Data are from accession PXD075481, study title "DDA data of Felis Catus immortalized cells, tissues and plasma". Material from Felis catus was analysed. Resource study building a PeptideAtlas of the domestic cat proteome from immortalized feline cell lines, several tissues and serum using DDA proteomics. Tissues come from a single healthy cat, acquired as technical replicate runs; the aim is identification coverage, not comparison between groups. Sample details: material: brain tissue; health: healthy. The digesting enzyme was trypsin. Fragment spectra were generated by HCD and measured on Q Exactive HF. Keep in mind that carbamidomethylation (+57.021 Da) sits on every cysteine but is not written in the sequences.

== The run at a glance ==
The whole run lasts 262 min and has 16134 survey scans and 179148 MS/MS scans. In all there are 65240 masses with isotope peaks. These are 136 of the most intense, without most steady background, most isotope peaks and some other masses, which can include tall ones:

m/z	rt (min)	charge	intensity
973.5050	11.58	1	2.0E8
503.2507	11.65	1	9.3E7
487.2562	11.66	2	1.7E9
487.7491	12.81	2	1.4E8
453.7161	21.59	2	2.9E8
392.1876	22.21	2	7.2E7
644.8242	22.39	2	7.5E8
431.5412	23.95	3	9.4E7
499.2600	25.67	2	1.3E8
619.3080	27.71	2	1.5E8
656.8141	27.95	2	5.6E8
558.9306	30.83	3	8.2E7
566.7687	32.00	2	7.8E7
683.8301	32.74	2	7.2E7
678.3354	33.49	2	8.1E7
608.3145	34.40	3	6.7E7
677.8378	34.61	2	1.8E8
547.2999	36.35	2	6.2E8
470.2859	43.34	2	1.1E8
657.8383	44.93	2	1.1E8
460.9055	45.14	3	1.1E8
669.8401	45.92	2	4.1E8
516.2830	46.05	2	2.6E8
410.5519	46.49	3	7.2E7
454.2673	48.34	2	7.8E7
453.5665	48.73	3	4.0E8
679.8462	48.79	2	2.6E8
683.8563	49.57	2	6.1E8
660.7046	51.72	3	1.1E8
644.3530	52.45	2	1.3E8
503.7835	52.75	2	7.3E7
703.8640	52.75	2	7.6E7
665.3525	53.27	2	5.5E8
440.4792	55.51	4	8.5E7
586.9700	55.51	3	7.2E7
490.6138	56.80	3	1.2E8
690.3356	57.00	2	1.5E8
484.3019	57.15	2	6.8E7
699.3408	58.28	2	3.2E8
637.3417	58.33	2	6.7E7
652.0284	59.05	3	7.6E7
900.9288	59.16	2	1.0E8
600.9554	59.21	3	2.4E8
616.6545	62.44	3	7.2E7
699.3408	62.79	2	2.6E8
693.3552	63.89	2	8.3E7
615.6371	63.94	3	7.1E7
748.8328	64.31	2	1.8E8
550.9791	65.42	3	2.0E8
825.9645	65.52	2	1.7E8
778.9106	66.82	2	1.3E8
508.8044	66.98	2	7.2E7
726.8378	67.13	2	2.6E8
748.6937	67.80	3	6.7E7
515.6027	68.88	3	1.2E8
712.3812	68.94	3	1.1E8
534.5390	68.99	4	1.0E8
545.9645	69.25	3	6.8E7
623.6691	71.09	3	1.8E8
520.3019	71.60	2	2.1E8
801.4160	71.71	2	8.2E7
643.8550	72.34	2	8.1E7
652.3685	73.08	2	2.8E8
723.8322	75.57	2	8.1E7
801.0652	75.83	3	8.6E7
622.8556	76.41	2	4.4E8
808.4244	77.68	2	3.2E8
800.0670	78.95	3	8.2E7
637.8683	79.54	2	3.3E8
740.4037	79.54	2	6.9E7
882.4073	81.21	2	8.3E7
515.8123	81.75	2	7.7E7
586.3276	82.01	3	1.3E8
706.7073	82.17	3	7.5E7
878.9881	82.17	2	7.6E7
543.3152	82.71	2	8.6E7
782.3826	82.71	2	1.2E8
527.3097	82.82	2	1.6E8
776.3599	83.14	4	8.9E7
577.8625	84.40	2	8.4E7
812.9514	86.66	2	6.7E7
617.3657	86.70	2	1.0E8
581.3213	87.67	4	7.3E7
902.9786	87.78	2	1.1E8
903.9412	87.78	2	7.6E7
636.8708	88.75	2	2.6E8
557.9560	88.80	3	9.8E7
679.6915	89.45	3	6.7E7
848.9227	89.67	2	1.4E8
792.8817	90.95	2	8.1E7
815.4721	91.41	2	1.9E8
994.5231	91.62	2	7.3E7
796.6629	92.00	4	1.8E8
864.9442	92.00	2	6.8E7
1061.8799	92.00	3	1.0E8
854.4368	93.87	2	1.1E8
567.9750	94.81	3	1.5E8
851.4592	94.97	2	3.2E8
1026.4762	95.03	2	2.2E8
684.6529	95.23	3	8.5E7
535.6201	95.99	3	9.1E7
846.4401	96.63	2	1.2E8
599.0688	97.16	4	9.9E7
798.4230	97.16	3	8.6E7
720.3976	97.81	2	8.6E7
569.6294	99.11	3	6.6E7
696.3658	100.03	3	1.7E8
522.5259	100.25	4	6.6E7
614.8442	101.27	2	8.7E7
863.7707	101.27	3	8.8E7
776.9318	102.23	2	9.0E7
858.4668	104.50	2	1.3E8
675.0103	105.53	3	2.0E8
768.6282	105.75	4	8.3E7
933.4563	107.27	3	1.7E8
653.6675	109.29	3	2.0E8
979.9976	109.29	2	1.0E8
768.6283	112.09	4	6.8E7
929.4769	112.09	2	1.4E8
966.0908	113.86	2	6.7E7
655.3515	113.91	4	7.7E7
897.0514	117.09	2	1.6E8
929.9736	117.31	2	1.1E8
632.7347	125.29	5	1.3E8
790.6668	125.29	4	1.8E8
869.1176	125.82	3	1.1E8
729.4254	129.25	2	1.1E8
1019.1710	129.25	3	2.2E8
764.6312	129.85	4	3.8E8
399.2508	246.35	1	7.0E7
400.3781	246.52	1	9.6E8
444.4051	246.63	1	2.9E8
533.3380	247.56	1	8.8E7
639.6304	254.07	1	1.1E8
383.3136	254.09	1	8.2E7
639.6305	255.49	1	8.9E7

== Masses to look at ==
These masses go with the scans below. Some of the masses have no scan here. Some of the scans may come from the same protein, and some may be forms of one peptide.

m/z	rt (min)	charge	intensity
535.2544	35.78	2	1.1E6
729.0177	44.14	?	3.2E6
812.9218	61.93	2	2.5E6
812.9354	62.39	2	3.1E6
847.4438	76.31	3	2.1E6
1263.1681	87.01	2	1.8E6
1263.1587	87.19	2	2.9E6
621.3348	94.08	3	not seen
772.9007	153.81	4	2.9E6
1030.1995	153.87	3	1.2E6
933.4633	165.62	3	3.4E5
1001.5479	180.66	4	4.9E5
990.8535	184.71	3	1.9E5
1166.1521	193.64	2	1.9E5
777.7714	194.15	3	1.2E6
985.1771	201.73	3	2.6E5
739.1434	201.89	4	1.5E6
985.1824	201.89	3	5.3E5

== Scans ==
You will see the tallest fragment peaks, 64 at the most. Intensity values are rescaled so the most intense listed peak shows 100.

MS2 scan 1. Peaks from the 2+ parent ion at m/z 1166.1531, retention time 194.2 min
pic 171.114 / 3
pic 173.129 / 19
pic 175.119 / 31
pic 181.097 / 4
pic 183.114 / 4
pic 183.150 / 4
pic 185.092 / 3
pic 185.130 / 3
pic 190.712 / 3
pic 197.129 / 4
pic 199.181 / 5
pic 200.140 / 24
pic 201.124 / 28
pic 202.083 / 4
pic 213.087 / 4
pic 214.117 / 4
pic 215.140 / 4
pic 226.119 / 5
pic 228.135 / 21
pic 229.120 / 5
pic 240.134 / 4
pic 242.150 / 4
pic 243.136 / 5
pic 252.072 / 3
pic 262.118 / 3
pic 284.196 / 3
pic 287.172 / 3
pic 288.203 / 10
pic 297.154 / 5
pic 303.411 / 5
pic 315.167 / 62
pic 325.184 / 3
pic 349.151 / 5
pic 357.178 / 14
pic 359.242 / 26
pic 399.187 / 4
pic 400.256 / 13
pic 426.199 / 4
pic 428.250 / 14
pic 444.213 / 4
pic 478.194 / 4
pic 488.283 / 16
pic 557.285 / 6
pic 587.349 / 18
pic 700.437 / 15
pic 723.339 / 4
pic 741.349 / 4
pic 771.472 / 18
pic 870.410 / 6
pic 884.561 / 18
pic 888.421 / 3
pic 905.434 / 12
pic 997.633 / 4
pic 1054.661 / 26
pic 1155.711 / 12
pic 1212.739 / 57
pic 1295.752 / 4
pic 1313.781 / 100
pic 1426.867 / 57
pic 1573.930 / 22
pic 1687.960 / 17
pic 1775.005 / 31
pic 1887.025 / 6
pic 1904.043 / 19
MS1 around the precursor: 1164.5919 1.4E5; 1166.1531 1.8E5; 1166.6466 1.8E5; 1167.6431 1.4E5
Top hit: SLNIESNFITGTGILALVEALR
P(correct): 99%
Close rivals: none
Source protein: Tropomodulin 2 (NANS, A0ABI7ZR62)
Peaks accounted for: 171.114: GI internal; 173.129: a2; 175.119: y1; 183.114: b2-H2O; 185.130: LA internal; 197.129: IT-H2O internal; 200.140: LN-CO internal; 201.124: b2; 202.083: SN internal; 215.140: IT internal; 228.135: LN internal; 229.120: VE internal; 243.136: IE internal; 262.118: NF internal; 284.196: GIL internal; 287.172: a3; 288.203: y2; 297.154: b3-H2O; 315.167: b3; 349.151: SNF internal; 357.178: NIE internal; 359.242: y3; 400.256: a4; 428.250: b4; 478.194: ESNF internal; 488.283: y4; 587.349: y5; 700.437: y6; 741.349: b7-NH3; 771.472: y7; 884.561: y8; 905.434: b8; 997.633: y9; 1054.661: y10; 1155.711: y11; 1212.739: y12; 1313.781: y13; 1426.867: y14; 1573.930: y15; 1687.960: y16; 1775.005: y17; 1887.025: y18-NH3; 1904.043: y18

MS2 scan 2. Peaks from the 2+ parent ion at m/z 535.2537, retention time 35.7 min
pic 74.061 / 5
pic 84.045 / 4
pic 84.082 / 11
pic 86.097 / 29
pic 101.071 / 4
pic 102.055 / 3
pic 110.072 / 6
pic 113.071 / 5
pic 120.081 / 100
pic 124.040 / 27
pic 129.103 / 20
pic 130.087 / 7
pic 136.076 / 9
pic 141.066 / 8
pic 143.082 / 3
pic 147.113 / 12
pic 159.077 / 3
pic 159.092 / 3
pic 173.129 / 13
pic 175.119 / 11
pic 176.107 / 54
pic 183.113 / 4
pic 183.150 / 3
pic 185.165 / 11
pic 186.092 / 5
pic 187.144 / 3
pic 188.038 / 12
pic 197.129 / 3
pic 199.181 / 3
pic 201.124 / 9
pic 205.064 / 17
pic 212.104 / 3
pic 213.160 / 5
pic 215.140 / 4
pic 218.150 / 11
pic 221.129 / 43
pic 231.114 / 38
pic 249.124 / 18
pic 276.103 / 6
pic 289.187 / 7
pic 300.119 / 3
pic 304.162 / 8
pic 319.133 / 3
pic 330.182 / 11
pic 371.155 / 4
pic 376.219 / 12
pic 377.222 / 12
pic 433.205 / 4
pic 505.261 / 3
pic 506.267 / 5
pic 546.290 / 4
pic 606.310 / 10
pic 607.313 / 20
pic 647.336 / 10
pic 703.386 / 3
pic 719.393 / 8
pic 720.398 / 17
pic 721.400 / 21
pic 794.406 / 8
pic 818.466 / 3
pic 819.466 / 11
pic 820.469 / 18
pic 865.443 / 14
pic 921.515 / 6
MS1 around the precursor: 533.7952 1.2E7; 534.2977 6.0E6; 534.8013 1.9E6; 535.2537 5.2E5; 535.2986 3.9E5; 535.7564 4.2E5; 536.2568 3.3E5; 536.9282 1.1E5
Top hit: GM(ox)AFTLEER
P(correct): 99%
Close rivals: none
Source protein: Malic enzyme (ME3, A0ABI7YKI8)
Peaks accounted for: 74.061: imm T; 84.045: imm E-H2O; 86.097: imm L/I; 102.055: imm E; 120.081: imm F; 141.066: b2-CH4SO; 175.119: y1; 205.064: b2; 212.104: b3-CH4SO; 276.103: b3; 304.162: y2; 433.205: y3; 546.290: y4; 647.336: y5; 794.406: y6; 865.443: y7
Likely interfering peptide: FTVLTESAAK, 2+, precursor 533.80. Ions: 147.113: y1; 218.150: y2; 249.124: b2; 289.187: y3; 376.219: y4; 505.261: y5; 606.310: y6; 719.393: y7; 818.466: y8

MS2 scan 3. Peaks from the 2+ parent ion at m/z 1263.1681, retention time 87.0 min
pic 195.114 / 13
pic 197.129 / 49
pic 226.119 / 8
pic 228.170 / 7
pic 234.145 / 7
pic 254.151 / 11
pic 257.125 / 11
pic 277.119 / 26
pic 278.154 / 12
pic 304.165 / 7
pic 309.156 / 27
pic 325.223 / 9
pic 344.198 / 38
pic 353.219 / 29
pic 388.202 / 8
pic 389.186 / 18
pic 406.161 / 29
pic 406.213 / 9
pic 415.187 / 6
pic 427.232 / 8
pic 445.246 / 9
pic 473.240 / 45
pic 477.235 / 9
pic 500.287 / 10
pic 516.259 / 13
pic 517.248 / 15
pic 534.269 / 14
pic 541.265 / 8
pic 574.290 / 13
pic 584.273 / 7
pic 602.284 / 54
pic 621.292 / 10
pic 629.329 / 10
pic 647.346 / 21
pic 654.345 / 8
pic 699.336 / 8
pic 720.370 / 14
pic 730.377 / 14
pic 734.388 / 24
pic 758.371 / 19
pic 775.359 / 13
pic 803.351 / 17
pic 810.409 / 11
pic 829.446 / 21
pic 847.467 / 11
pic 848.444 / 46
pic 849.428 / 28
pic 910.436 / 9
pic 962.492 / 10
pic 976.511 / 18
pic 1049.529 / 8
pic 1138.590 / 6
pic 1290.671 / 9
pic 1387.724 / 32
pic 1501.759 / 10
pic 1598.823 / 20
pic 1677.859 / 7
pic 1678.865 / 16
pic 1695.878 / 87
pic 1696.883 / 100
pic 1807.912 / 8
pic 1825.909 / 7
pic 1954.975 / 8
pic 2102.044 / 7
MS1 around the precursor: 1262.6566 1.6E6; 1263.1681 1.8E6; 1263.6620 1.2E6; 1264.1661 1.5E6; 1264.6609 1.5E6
Top hit: VKPVFEEPPNPTNVELSLQQMK selected as M+1
P(correct): 99%
Close rivals: none
Source protein: Tropomodulin 2 (NANS, A0ABI7ZR62)
Peaks accounted for: 228.170: b2; 278.154: y2; 309.156: PPN internal; 325.223: b3; 344.198: PVF internal; 388.202: y3-H2O; 389.186: y3-NH3; 406.161: FEE internal; 406.213: y3; 473.240: PVFE internal; 516.259: y4-H2O; 517.248: y4-NH3; 534.269: y4; 541.265: PTNVE internal; 602.284: PVFEE internal; 647.346: y5; 654.345: PTNVEL internal; 699.336: PVFEEP internal; 734.388: y6; 829.446: b7; 847.467: y7; 848.444: y15(2+); 976.511: y8; 1290.671: y11; 1387.724: y12; 1501.759: y13; 1598.823: y14; 1677.859: b15; 1678.865: y15-NH3; 1695.878: y15; 1696.883: y15+i; 1807.912: y16-NH3

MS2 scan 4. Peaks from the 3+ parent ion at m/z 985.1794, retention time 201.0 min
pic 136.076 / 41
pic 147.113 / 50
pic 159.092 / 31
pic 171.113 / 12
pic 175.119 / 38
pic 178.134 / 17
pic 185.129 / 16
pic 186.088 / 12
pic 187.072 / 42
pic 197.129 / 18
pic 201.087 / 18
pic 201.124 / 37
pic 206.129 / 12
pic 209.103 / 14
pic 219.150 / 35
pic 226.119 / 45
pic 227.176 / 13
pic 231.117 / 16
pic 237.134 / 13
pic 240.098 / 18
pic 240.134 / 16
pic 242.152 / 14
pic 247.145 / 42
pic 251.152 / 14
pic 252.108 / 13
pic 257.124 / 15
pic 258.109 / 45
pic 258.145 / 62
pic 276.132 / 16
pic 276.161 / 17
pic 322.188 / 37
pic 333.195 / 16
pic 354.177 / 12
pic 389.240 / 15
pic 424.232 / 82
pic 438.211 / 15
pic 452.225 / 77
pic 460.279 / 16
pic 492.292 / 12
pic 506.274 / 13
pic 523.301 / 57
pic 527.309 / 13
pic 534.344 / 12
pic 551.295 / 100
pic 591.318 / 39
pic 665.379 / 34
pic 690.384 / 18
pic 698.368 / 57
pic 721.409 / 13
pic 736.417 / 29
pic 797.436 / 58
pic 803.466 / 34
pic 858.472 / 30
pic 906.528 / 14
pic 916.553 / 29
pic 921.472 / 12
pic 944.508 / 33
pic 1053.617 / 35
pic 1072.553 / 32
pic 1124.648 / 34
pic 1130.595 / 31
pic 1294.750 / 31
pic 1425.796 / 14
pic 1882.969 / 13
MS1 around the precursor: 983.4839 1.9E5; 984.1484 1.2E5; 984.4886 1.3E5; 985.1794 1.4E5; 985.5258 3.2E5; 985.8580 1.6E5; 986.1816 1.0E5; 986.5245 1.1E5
Top hit: LSNHVFVFQGAGEAAMGIAHLLVMALEK
P(correct): 99%
Close rivals: none
Source protein: Malic enzyme (ME3, A0ABI7YKI8)
Peaks accounted for: 147.113: y1; 171.113: GI internal; 185.129: IA internal; 186.088: QG internal; 187.072: GE internal; 201.087: EA internal; 201.124: b2; 209.103: AH internal; 219.150: VF-CO internal; 227.176: LL internal; 231.117: VM internal; 237.134: HV internal; 240.098: AGE-H2O internal; 242.152: GIA internal; 247.145: VF internal; 251.152: HL internal; 252.108: NH internal; 257.124: QGA internal; 258.109: AGE internal; 258.145: y2-H2O; 276.161: y2; 322.188: IAH internal; 389.240: y3; 424.232: a4; 438.211: SNHV internal; 452.225: b4; 460.279: y4; 523.301: a5; 527.309: y9(2+); 551.295: b5; 591.318: y5; 690.384: y6; 698.368: b6; 797.436: b7; 803.466: y7; 916.553: y8; 944.508: b8; 1053.617: y9; 1072.553: b9; 1124.648: y10; 1294.750: y12; 1425.796: y13

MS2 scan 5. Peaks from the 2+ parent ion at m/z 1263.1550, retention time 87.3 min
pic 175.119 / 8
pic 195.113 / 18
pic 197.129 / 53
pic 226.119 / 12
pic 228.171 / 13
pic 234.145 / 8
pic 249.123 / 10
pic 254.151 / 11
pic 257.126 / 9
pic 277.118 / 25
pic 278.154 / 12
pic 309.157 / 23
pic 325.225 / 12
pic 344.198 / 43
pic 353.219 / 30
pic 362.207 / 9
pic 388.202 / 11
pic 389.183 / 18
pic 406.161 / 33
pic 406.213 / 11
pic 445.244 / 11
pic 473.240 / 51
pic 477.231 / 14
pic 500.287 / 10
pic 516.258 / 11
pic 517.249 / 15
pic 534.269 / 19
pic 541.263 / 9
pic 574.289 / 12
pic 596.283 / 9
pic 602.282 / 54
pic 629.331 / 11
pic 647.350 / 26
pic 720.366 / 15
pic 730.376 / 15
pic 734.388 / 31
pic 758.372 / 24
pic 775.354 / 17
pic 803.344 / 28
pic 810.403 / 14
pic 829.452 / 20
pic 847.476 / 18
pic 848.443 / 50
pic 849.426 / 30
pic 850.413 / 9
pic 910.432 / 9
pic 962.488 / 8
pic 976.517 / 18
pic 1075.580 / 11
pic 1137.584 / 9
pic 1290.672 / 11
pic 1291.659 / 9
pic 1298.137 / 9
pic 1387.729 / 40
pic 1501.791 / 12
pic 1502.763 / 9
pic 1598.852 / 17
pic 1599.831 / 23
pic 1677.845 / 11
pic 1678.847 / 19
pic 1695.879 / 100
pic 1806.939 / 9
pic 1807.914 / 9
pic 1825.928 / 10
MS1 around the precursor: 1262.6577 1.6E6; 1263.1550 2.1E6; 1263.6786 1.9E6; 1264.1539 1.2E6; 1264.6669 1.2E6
Top hit: VKPVFEEPPNPTNVELSLQQMK selected as M+1
P(correct): 90%
Close rivals: none
Source protein: Tropomodulin 2 (NANS, A0ABI7ZR62)
Peaks accounted for: 195.113: PP internal; 197.129: PV internal; 228.171: b2; 249.123: FE-CO internal; 257.126: QQ internal; 277.118: FE internal; 278.154: y2; 309.157: PPN internal; 325.225: b3; 344.198: PVF internal; 388.202: y3-H2O; 389.183: y3-NH3; 406.161: FEE internal; 406.213: y3; 473.240: PVFE internal; 516.258: y4-H2O; 517.249: y4-NH3; 534.269: y4; 541.263: PTNVE internal; 602.282: PVFEE internal; 647.350: y5; 734.388: y6; 829.452: b7; 847.476: y7; 848.443: y15(2+); 976.517: y8; 1075.580: y9; 1137.584: b10; 1290.672: y11; 1387.729: y12; 1501.791: y13; 1598.852: y14; 1677.845: b15; 1678.847: y15-NH3; 1695.879: y15; 1806.939: y16-H2O; 1807.914: y16-NH3

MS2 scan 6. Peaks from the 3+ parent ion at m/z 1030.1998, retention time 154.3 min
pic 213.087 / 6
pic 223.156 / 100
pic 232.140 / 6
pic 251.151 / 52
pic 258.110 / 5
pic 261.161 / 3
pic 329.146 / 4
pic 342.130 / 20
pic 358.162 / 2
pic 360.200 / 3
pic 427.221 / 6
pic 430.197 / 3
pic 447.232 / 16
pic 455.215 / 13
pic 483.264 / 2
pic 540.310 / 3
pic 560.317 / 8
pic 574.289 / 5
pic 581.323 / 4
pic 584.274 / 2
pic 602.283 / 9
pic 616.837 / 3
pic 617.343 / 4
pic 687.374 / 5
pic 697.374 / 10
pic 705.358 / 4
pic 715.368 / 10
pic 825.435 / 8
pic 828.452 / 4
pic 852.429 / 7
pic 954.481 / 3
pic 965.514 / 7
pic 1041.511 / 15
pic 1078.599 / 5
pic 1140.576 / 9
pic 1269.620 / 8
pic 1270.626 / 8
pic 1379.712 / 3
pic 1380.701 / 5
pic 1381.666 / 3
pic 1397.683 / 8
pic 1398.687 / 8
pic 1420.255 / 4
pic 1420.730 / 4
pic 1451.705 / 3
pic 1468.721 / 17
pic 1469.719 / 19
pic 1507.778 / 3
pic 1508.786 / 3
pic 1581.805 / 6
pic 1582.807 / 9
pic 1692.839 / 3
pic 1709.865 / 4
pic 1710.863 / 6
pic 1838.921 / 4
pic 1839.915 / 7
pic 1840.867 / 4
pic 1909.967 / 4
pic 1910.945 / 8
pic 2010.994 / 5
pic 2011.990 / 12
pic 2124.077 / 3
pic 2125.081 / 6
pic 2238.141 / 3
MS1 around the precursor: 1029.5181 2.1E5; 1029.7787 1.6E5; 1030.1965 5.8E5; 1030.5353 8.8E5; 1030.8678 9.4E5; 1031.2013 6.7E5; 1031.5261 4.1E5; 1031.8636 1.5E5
Top hit: HIPDEIFLLTAEQIAQEVSEQHLSQGR
P(correct): 99%
Close rivals: none
Source protein: Malic enzyme (ME3, A0ABI7YKI8)
Peaks accounted for: 213.087: PD internal; 223.156: a2; 232.140: y2; 251.151: b2; 258.110: EQ internal; 261.161: IF internal; 329.146: AEQ internal; 342.130: PDE internal; 358.162: DEI internal; 360.200: y3; 430.197: TAEQ internal; 447.232: y4; 455.215: IPDE internal; 483.264: b8(2+); 560.317: y5; 581.323: b10-H2O(2+); 602.283: PDEIF internal; 616.837: b11-H2O(2+); 617.343: b11-H2O(2+)+i; 697.374: y6; 705.358: b6; 715.368: PDEIFL internal; 825.435: y7; 852.429: b7; 954.481: y8; 965.514: b8; 1041.511: y9; 1078.599: b9; 1140.576: y10; 1269.620: y11; 1270.626: y11+i; 1397.683: y12; 1398.687: y12+i; 1451.705: y13-NH3; 1468.721: y13; 1469.719: y13+i; 1507.778: b13; 1508.786: b13+i; 1581.805: y14; 1582.807: y14+i; 1692.839: y15-NH3; 1709.865: y15; 1710.863: y15+i; 1838.921: y16; 1839.915: y16+i; 2010.994: y18; 2011.990: y18+i; 2124.077: y19; 2125.081: y19+i

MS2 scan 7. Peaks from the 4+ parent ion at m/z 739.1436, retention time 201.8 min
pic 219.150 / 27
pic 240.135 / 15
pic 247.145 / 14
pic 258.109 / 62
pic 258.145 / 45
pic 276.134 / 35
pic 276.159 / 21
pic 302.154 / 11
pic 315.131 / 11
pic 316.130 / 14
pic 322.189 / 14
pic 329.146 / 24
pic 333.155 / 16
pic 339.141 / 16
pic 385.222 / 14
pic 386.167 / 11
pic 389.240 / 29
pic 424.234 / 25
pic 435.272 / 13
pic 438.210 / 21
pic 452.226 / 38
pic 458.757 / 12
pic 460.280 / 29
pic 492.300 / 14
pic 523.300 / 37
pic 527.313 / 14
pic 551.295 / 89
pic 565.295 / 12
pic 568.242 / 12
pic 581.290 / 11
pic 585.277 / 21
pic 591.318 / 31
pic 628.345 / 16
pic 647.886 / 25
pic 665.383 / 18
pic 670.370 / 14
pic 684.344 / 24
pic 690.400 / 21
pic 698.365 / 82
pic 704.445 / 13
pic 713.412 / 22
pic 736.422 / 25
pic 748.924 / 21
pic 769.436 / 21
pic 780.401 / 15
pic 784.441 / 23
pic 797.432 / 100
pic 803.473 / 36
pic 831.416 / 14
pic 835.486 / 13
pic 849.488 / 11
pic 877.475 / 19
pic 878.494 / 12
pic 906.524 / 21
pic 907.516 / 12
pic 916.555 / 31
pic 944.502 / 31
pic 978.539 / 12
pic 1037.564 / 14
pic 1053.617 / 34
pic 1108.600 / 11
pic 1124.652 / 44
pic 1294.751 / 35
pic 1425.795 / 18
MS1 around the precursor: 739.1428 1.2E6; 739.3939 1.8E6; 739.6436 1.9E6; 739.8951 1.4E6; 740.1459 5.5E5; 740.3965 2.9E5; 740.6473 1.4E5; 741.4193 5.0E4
The same neutral mass as scan 4, in a different charge state. Recurring here: scan 4's y5, y7, y8, y9, y9(2+), y10, y12 and y13.
Top hit: LSNHVFVFQGAGEAAMGIAHLLVMALEK
P(correct): 99%
Close rivals: none
Source protein: Malic enzyme (ME3, A0ABI7YKI8)
Peaks accounted for: 219.150: VF-CO internal; 247.145: VF internal; 258.109: AGE internal; 258.145: y2-H2O; 276.134: FQ internal; 276.159: y2; 302.154: MGI internal; 315.131: GAGE internal; 322.189: IAH internal; 329.146: AGEA internal; 333.155: FQG internal; 339.141: SNH internal; 389.240: y3; 424.234: a4; 435.272: IAHL internal; 438.210: SNHV internal; 452.226: b4; 460.280: y4; 523.300: y15(3+); 527.313: y9(2+); 551.295: b5; 565.295: b10(2+); 591.318: y5; 647.886: y12(2+); 670.370: a6; 698.365: b6; 713.412: y13(2+); 748.924: y14(2+); 769.436: a7; 780.401: b7-NH3; 784.441: y15(2+); 797.432: b7; 803.473: y7; 877.475: y17(2+); 916.555: y8; 944.502: b8; 1053.617: y9; 1124.652: y10; 1294.751: y12; 1425.795: y13

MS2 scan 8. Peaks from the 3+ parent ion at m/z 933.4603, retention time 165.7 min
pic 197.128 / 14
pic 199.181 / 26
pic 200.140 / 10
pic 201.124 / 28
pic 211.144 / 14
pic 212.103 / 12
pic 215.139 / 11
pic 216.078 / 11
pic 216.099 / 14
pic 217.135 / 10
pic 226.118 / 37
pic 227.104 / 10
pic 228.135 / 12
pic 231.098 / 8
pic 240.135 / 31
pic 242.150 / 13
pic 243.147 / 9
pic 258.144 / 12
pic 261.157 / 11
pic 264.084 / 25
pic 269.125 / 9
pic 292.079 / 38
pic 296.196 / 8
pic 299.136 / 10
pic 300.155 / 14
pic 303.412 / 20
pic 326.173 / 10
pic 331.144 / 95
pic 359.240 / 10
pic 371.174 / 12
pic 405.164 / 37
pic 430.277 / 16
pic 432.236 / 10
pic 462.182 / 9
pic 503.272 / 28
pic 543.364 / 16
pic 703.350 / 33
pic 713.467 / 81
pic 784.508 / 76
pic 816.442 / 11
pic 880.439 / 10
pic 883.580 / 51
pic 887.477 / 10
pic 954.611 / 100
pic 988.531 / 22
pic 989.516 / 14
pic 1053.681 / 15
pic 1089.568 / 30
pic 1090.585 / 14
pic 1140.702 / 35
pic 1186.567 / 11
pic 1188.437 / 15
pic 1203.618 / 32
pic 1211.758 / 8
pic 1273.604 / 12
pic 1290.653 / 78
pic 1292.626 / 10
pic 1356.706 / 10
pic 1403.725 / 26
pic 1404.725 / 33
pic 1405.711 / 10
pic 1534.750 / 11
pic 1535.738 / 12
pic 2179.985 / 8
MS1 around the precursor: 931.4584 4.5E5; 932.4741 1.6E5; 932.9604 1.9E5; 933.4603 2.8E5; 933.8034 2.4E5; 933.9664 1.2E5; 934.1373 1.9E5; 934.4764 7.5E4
Top hit: NKYCMFNDDIQGTASVAVAGILAALR
P(correct): 90%
Close rivals: none
Source protein: Malic enzyme (ME3, A0ABI7YKI8)
Peaks accounted for: 226.118: b2-NH3; 228.135: VAG internal; 240.135: ASV-H2O internal; 242.150: AVA internal; 243.147: b2; 258.144: ASV internal; 359.240: y3; 430.277: y4; 543.364: y5; 713.467: y7; 784.508: y8; 883.580: y9; 954.611: y10; 1053.681: y11; 1140.702: y12; 1188.437: b9; 1211.758: y13

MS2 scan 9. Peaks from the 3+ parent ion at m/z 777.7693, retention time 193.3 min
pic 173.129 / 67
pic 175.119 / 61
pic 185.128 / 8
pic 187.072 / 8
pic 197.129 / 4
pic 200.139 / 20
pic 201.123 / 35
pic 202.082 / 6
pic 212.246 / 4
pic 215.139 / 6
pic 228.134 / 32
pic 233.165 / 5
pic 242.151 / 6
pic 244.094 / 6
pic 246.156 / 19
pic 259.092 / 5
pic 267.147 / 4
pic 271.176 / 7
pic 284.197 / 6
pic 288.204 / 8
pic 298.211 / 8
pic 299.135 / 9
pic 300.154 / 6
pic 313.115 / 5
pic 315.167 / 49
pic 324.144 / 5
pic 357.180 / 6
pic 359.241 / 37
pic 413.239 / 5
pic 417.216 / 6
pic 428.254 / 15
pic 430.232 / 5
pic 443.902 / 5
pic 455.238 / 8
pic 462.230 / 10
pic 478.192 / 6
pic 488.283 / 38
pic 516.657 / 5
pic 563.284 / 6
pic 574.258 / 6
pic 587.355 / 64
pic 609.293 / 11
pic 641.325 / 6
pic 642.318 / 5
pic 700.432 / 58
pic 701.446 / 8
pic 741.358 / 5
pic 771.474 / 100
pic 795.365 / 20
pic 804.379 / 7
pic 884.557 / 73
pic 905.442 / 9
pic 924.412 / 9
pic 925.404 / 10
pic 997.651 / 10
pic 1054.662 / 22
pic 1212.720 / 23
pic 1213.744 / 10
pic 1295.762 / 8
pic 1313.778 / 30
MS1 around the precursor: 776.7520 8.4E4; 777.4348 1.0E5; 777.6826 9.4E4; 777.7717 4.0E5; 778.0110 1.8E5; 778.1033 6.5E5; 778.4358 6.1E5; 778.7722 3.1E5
The same neutral mass as scan 1, at another charge. Shared peaks include that scan's y5, y6, y7, y8, y9, y10, y12 and y13.
Top hit: SLNIESNFITGTGILALVEALR
P(correct): 99%
Close rivals: none
Source protein: Tropomodulin 2 (NANS, A0ABI7ZR62)
Peaks accounted for: 173.129: a2; 175.119: y1; 185.128: LA internal; 197.129: IT-H2O internal; 200.139: LN-CO internal; 201.123: b2; 202.082: SN internal; 215.139: IT internal; 228.134: LN internal; 271.176: y2-NH3; 284.197: GIL internal; 288.204: y2; 298.211: ILA internal; 300.154: VEA internal; 315.167: b3; 357.180: NIE internal; 359.241: y3; 413.239: ALVE internal; 428.254: b4; 478.192: ESNF internal; 488.283: y4; 587.355: y5; 700.432: y6; 771.474: y7; 884.557: y8; 905.442: b8; 997.651: y9; 1054.662: y10; 1212.720: y12; 1295.762: y13-H2O; 1313.778: y13

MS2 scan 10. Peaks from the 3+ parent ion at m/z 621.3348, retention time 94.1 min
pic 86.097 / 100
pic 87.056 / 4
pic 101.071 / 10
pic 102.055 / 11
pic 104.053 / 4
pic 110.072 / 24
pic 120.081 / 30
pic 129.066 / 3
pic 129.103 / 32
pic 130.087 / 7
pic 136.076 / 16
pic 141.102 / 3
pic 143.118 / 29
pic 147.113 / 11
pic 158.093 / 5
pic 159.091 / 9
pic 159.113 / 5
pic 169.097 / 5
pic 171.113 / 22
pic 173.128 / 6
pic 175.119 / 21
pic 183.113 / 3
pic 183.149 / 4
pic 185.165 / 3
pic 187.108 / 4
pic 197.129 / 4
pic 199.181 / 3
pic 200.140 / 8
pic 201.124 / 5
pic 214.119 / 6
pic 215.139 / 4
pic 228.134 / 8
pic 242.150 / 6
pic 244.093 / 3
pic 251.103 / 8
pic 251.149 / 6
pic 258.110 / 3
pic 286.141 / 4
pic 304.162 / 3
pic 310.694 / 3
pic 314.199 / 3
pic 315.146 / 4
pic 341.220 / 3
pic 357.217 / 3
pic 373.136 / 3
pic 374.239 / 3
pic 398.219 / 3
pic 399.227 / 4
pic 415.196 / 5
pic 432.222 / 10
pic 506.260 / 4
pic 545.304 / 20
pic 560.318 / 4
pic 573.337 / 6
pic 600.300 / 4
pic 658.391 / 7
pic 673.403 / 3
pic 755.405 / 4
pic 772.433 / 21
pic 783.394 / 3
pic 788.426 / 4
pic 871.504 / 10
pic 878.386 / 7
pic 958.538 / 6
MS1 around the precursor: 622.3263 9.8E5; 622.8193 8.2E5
Top hit: DYKVDQEIVNIIQER
P(correct): 99%
Close rivals: none
Source protein: NADH dehydrogenase [ubiquinone] 1 beta subcomplex subunit 10 (NDUFB10, A0ABI7WCT0)
Peaks accounted for: 86.097: imm L/I; 87.056: imm N; 101.071: imm Q; 102.055: imm E; 136.076: imm Y; 158.093: y1-NH3; 175.119: y1; 200.140: NI-CO internal; 214.119: VN internal; 228.134: NI internal; 242.150: IQ internal; 244.093: DQ internal; 251.103: a2; 258.110: QE internal; 304.162: y2; 341.220: NII internal; 373.136: DQE internal; 415.196: y3-NH3; 432.222: y3; 506.260: b4; 545.304: y4; 658.391: y5; 755.405: y6-NH3; 772.433: y6; 871.504: y7; 878.386: b7

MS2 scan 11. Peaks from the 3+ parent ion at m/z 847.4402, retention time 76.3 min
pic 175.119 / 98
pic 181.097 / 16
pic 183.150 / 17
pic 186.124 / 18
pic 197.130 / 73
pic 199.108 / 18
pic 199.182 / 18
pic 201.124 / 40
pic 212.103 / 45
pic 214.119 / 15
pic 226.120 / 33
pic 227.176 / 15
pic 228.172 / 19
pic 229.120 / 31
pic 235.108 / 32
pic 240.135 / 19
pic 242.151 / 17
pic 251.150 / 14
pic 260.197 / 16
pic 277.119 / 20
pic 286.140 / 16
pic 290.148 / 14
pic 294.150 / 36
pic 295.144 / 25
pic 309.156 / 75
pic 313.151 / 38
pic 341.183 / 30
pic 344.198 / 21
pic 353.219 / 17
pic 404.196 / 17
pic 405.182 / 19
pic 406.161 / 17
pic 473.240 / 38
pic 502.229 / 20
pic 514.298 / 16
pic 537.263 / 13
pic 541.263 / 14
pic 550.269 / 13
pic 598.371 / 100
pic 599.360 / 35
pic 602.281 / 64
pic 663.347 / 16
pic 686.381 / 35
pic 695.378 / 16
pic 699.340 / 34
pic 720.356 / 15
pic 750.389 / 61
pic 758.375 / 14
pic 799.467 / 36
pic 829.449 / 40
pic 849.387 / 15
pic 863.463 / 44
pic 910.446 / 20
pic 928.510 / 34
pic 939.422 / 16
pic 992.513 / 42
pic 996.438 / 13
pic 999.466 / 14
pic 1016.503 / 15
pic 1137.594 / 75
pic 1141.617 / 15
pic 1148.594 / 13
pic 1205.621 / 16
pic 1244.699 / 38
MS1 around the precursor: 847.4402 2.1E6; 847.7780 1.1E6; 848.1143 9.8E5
Top hit: VKPVFEEPPNPTNVELSLQQM(ox)K
P(correct): 90%
Close rivals: none
Source protein: Tropomodulin 2 (NANS, A0ABI7ZR62)
Peaks accounted for: 228.172: b2; 277.119: y2-NH3; 294.150: y2; 309.156: PPN internal; 313.151: NPT internal; 344.198: PVF internal; 404.196: y3-H2O; 405.182: y3-NH3; 406.161: FEE internal; 473.240: PVFE internal; 541.263: PTNVE internal; 550.269: y4; 602.281: PVFEE internal; 663.347: y5; 699.340: PVFEEP internal; 750.389: y6; 799.467: y7-CH4SO; 829.449: b7; 863.463: y7; 928.510: y8-CH4SO; 992.513: y8; 1137.594: b10; 1205.621: y10

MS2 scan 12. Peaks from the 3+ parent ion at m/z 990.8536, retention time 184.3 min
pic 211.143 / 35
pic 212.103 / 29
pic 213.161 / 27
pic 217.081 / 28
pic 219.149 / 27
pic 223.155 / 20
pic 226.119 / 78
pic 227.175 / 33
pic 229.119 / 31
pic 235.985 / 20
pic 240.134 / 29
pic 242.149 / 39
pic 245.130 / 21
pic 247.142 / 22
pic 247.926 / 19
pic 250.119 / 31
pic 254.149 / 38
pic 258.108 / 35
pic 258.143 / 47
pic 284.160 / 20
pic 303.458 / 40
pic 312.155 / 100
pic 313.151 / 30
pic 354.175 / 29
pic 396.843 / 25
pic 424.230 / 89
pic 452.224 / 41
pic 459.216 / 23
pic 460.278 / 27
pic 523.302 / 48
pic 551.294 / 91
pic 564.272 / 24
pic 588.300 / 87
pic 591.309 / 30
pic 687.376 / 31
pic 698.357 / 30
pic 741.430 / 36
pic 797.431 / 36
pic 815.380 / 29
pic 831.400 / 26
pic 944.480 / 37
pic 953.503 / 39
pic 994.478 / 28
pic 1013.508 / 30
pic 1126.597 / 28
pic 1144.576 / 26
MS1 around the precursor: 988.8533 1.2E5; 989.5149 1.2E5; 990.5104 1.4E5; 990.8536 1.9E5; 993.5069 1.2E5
Top hit: LSNHVFVFQGAGEAAM(ox)GIAHLLVMALEK selected as M+1
P(correct): 75%
Close rivals: LSNHVFVFQGAGEAAMGIAHLLVM(ox)ALEK selected as M+1 [15%]
Too few site-determining ions to place the modification firmly.
Source protein: Malic enzyme (ME3, A0ABI7YKI8)
Peaks accounted for, assuming the first: 258.143: y2-H2O; 424.230: a4; 452.224: b4; 460.278: y4; 551.294: b5; 591.309: y5; 698.357: b6; 797.431: b7; 1013.508: y20(2+)

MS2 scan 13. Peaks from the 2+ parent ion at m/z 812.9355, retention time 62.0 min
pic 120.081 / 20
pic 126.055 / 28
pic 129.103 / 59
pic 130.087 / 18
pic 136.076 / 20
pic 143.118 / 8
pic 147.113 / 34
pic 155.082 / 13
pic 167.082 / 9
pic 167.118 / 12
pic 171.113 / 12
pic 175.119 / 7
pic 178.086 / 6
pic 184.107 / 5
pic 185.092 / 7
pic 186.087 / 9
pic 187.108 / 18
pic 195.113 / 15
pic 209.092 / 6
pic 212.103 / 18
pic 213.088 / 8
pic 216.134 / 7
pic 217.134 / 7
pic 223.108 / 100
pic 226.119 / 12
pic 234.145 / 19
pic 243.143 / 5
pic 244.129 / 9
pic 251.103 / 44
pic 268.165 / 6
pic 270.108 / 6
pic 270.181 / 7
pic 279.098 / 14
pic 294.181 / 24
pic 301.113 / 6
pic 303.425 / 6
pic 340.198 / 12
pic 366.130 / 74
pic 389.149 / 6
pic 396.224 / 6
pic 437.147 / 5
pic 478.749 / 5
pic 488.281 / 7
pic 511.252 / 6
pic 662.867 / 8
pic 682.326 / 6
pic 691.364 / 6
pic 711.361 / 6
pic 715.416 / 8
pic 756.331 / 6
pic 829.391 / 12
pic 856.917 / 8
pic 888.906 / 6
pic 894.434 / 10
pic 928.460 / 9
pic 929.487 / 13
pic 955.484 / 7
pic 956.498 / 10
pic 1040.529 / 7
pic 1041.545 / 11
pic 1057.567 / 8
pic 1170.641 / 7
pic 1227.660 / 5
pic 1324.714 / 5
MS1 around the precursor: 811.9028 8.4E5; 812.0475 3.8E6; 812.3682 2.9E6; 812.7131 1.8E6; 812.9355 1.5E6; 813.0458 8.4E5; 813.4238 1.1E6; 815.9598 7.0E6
Top hit: ANDPGLQDVNLNNIK
P(correct): 90%
Close rivals: none
Source protein: Tropomodulin 2 (NANS, A0ABI7ZR62)
Peaks accounted for: 129.103: y1-H2O; 130.087: y1-NH3; 147.113: y1; 186.087: b2; 301.113: b3; 488.281: y4; 662.867: y12(2+); 711.361: y13-H2O(2+); 715.416: y6; 929.487: y8; 1040.529: y9-NH3; 1057.567: y9; 1170.641: y10; 1227.660: y11; 1324.714: y12

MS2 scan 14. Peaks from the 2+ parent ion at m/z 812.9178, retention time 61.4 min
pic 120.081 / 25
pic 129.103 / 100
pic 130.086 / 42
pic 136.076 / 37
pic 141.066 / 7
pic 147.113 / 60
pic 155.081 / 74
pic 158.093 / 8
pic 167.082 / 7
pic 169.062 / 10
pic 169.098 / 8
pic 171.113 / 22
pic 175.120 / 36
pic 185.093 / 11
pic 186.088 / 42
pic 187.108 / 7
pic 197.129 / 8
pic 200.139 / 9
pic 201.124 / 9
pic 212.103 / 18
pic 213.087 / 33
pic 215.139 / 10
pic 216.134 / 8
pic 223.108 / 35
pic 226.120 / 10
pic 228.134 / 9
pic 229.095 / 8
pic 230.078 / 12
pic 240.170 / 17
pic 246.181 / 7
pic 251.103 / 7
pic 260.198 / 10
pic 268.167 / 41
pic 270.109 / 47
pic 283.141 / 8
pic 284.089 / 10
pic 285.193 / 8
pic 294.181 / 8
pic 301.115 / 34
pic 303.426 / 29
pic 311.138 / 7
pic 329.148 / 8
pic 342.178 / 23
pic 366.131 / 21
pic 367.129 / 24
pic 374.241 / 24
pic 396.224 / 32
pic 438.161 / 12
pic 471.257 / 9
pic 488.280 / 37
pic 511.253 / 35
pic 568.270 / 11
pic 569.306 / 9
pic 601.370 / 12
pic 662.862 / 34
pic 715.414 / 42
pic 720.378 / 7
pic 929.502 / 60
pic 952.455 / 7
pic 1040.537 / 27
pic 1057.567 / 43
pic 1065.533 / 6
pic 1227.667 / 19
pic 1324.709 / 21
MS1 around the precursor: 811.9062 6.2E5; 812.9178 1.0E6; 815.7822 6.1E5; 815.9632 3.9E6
Same precursor as scan 13. Recurring here: that scan's y1, y4, y6, y8, y9, y11, y12 and y12(2+).
Top hit: ANDPGLQDVNLNNIK
P(correct): 99%
Close rivals: none
Source protein: Tropomodulin 2 (NANS, A0ABI7ZR62)
Peaks accounted for: 129.103: y1-H2O; 130.086: y1-NH3; 147.113: y1; 155.081: PG internal; 158.093: a2; 169.062: b2-NH3; 171.113: GL internal; 185.093: DP-CO internal; 186.088: b2; 200.139: NL-CO internal; 213.087: DP internal; 228.134: NL internal; 229.095: NN internal; 230.078: ND internal; 260.198: y2; 268.167: PGL internal; 270.109: DPG internal; 284.089: b3-NH3; 301.115: b3; 329.148: DVN internal; 342.178: NLN internal; 374.241: y3; 396.224: PGLQ internal; 438.161: b5-NH3; 471.257: y4-NH3; 488.280: y4; 511.253: PGLQD internal; 568.270: b6; 601.370: y5; 662.862: y12(2+); 715.414: y6; 720.378: y13(2+); 929.502: y8; 1040.537: y9-NH3; 1057.567: y9; 1227.667: y11; 1324.709: y12

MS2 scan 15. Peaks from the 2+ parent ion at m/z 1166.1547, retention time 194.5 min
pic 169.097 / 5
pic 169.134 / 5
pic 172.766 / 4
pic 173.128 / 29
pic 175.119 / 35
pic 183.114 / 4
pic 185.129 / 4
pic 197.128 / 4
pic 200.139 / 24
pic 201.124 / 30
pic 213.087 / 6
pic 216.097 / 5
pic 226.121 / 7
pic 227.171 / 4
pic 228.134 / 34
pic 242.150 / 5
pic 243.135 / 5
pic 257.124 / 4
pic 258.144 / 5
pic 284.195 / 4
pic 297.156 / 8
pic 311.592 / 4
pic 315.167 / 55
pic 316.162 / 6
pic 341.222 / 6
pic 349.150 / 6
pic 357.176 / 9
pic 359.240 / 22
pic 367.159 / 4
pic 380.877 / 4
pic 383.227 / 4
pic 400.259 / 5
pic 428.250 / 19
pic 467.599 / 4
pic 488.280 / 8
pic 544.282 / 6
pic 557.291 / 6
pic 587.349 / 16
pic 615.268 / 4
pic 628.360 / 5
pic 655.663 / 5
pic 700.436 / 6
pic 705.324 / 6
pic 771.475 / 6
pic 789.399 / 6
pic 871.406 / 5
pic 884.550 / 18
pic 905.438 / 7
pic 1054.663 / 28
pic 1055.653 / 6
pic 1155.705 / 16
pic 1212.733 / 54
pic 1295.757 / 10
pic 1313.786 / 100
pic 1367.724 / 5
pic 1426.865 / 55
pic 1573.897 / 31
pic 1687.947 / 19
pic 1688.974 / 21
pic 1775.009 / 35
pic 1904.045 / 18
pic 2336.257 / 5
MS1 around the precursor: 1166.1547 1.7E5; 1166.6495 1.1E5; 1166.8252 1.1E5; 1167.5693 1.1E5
Same precursor as scan 1 and at about the same time. Recurring here: that scan's y8, y10, y11, y12, y13, y14, y17 and y18.
Top hit: SLNIESNFITGTGILALVEALR
P(correct): 99%
Close rivals: none
Source protein: Tropomodulin 2 (NANS, A0ABI7ZR62)
Peaks accounted for: 173.128: a2; 175.119: y1; 183.114: b2-H2O; 185.129: LA internal; 200.139: LN-CO internal; 201.124: b2; 216.097: GTG internal; 228.134: LN internal; 243.135: IE internal; 284.195: GIL internal; 297.156: b3-H2O; 315.167: b3; 349.150: SNF internal; 357.176: NIE internal; 359.240: y3; 400.259: a4; 428.250: b4; 488.280: y4; 557.291: b5; 587.349: y5; 700.436: y6; 771.475: y7; 884.550: y8; 905.438: b8; 1054.663: y10; 1155.705: y11; 1212.733: y12; 1295.757: y13-H2O; 1313.786: y13; 1426.865: y14; 1775.009: y17; 1904.045: y18

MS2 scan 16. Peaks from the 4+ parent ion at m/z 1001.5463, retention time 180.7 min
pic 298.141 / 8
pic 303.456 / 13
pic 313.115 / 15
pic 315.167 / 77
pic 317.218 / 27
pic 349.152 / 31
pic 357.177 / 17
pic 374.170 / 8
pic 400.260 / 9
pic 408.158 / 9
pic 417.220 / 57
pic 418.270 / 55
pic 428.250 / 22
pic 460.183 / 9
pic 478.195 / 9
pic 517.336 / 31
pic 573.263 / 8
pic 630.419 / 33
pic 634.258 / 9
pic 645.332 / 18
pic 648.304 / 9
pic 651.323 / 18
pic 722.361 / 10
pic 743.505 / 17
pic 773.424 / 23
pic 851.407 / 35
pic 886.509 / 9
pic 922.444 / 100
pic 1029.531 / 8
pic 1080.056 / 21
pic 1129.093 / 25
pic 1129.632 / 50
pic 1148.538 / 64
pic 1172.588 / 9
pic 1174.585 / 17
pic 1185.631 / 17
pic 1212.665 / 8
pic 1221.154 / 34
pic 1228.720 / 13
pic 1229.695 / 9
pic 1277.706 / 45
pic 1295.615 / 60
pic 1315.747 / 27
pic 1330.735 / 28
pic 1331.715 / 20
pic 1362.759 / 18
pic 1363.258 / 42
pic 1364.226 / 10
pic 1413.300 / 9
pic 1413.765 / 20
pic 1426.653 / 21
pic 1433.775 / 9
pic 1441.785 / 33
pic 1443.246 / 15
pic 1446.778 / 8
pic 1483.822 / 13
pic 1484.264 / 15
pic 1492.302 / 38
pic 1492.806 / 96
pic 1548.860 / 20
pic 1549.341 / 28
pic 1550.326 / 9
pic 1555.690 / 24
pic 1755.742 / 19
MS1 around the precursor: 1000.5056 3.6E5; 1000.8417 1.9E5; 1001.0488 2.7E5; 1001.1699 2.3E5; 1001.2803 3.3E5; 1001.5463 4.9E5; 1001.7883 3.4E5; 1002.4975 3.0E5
Top hit: SLNIESNFITGTGILALVEALRENDTLTEIKIDNQR selected as M+2
P(correct): 85%
Close rivals: SLNIESN(deam)FITGTGILALVEALRENDTLTEIKIDNQR selected as M+1 [10%]
The extra dalton could be deamidation or an isotope peak.
Source protein: Tropomodulin 2 (NANS, A0ABI7ZR62)
Peaks accounted for, assuming the first: 298.141: b3-NH3; 315.167: b3; 349.152: SNF internal; 357.177: NIE internal; 417.220: y3; 428.250: b4; 478.195: ESNF internal; 645.332: y5; 773.424: y6; 886.509: y7; 1129.093: y19(2+); 1185.631: y20(2+); 1212.665: y10-NH3; 1221.154: y21(2+); 1229.695: y10; 1277.706: y22(2+); 1330.735: y11; 1362.759: y24(2+); 1363.258: y24(2+)+i; 1441.785: y26(2+); 1443.246: b27(2+); 1483.822: y27-NH3(2+); 1492.302: y27(2+); 1492.806: y27(2+)+i; 1548.860: y28(2+)

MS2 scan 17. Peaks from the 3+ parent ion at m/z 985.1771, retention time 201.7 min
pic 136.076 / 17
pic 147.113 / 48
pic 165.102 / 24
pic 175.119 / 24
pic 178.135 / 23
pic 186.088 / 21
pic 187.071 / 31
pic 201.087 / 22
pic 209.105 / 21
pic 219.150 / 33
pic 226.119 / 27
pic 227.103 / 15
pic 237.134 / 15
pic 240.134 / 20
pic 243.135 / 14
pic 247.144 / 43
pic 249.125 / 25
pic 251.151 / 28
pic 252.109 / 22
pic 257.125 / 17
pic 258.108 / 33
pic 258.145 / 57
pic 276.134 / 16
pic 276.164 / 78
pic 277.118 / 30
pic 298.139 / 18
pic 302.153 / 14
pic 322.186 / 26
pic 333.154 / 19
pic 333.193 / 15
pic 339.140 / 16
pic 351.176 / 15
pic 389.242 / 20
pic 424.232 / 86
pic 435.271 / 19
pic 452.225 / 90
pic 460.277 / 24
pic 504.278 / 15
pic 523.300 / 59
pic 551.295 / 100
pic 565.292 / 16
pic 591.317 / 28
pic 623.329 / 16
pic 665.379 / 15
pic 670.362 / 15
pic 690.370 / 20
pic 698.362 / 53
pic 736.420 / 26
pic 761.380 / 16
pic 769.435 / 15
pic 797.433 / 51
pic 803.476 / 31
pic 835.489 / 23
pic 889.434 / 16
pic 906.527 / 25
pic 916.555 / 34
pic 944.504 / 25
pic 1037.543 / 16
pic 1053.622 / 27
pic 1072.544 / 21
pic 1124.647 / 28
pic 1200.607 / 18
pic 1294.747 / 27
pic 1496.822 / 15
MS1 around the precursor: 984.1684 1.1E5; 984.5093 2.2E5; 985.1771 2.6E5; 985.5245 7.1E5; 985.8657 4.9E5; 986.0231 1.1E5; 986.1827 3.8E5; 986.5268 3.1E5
Same precursor as scan 4. Recurring here: that scan's y3, y4, y5, y7, y8, y9, y10 and y12.
Top hit: LSNHVFVFQGAGEAAMGIAHLLVMALEK
P(correct): 99%
Close rivals: none
Source protein: Malic enzyme (ME3, A0ABI7YKI8)
Peaks accounted for: 147.113: y1; 186.088: QG internal; 187.071: GE internal; 201.087: EA internal; 209.105: AH internal; 219.150: VF-CO internal; 237.134: HV internal; 243.135: LE internal; 247.144: VF internal; 251.151: HL internal; 252.109: NH internal; 257.125: QGA internal; 258.108: AGE internal; 258.145: y2-H2O; 276.134: FQ internal; 298.139: b3-NH3; 302.153: MGI internal; 322.186: IAH internal; 333.154: FQG internal; 339.140: SNH internal; 351.176: NHV internal; 389.242: y3; 424.232: a4; 435.271: IAHL internal; 452.225: b4; 460.277: y4; 523.300: a5; 551.295: b5; 565.292: b10(2+); 591.317: y5; 698.362: b6; 769.435: a7; 797.433: b7; 803.476: y7; 916.555: y8; 944.504: b8; 1053.622: y9; 1072.544: b9; 1124.647: y10; 1200.607: b11; 1294.747: y12; 1496.822: y14

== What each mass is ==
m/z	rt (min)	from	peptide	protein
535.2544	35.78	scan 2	GM(ox)AFTLEER	ME3
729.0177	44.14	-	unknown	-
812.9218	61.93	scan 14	ANDPGLQDVNLNNIK	NANS
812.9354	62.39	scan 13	ANDPGLQDVNLNNIK	NANS
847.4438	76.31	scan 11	VKPVFEEPPNPTNVELSLQQM(ox)K	NANS
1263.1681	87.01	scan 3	VKPVFEEPPNPTNVELSLQQMK selected as M+1	NANS
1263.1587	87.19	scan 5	VKPVFEEPPNPTNVELSLQQMK selected as M+1	NANS
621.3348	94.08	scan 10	DYKVDQEIVNIIQER	NDUFB10
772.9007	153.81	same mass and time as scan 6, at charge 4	HIPDEIFLLTAEQIAQEVSEQHLSQGR	ME3
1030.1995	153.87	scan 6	HIPDEIFLLTAEQIAQEVSEQHLSQGR	ME3
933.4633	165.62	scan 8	NKYCMFNDDIQGTASVAVAGILAALR	ME3
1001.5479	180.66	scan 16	SLNIESNFITGTGILALVEALRENDTLTEIKIDNQR selected as M+2	NANS
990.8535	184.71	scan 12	LSNHVFVFQGAGEAAM(ox)GIAHLLVMALEK selected as M+1 (site uncertain)	ME3
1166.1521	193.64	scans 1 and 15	SLNIESNFITGTGILALVEALR	NANS
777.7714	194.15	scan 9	SLNIESNFITGTGILALVEALR	NANS
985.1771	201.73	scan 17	LSNHVFVFQGAGEAAMGIAHLLVMALEK	ME3
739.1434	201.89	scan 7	LSNHVFVFQGAGEAAMGIAHLLVMALEK	ME3
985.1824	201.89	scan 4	LSNHVFVFQGAGEAAMGIAHLLVMALEK	ME3

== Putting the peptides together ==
- Scans 1, 3, 5, 9, 11, 13, 14, 15 and 16: 4 peptides of Tropomodulin 2 (NANS, A0ABI7ZR62). These scans cover residues 172-208 and 222-257 of its 315 residues.
- Scans 2, 4, 6, 7, 8, 12 and 17: 4 peptides of Malic enzyme (ME3, A0ABI7YKI8). These scans cover residues 160-168, 394-419, 425-452 and 605-631 of its 702 residues.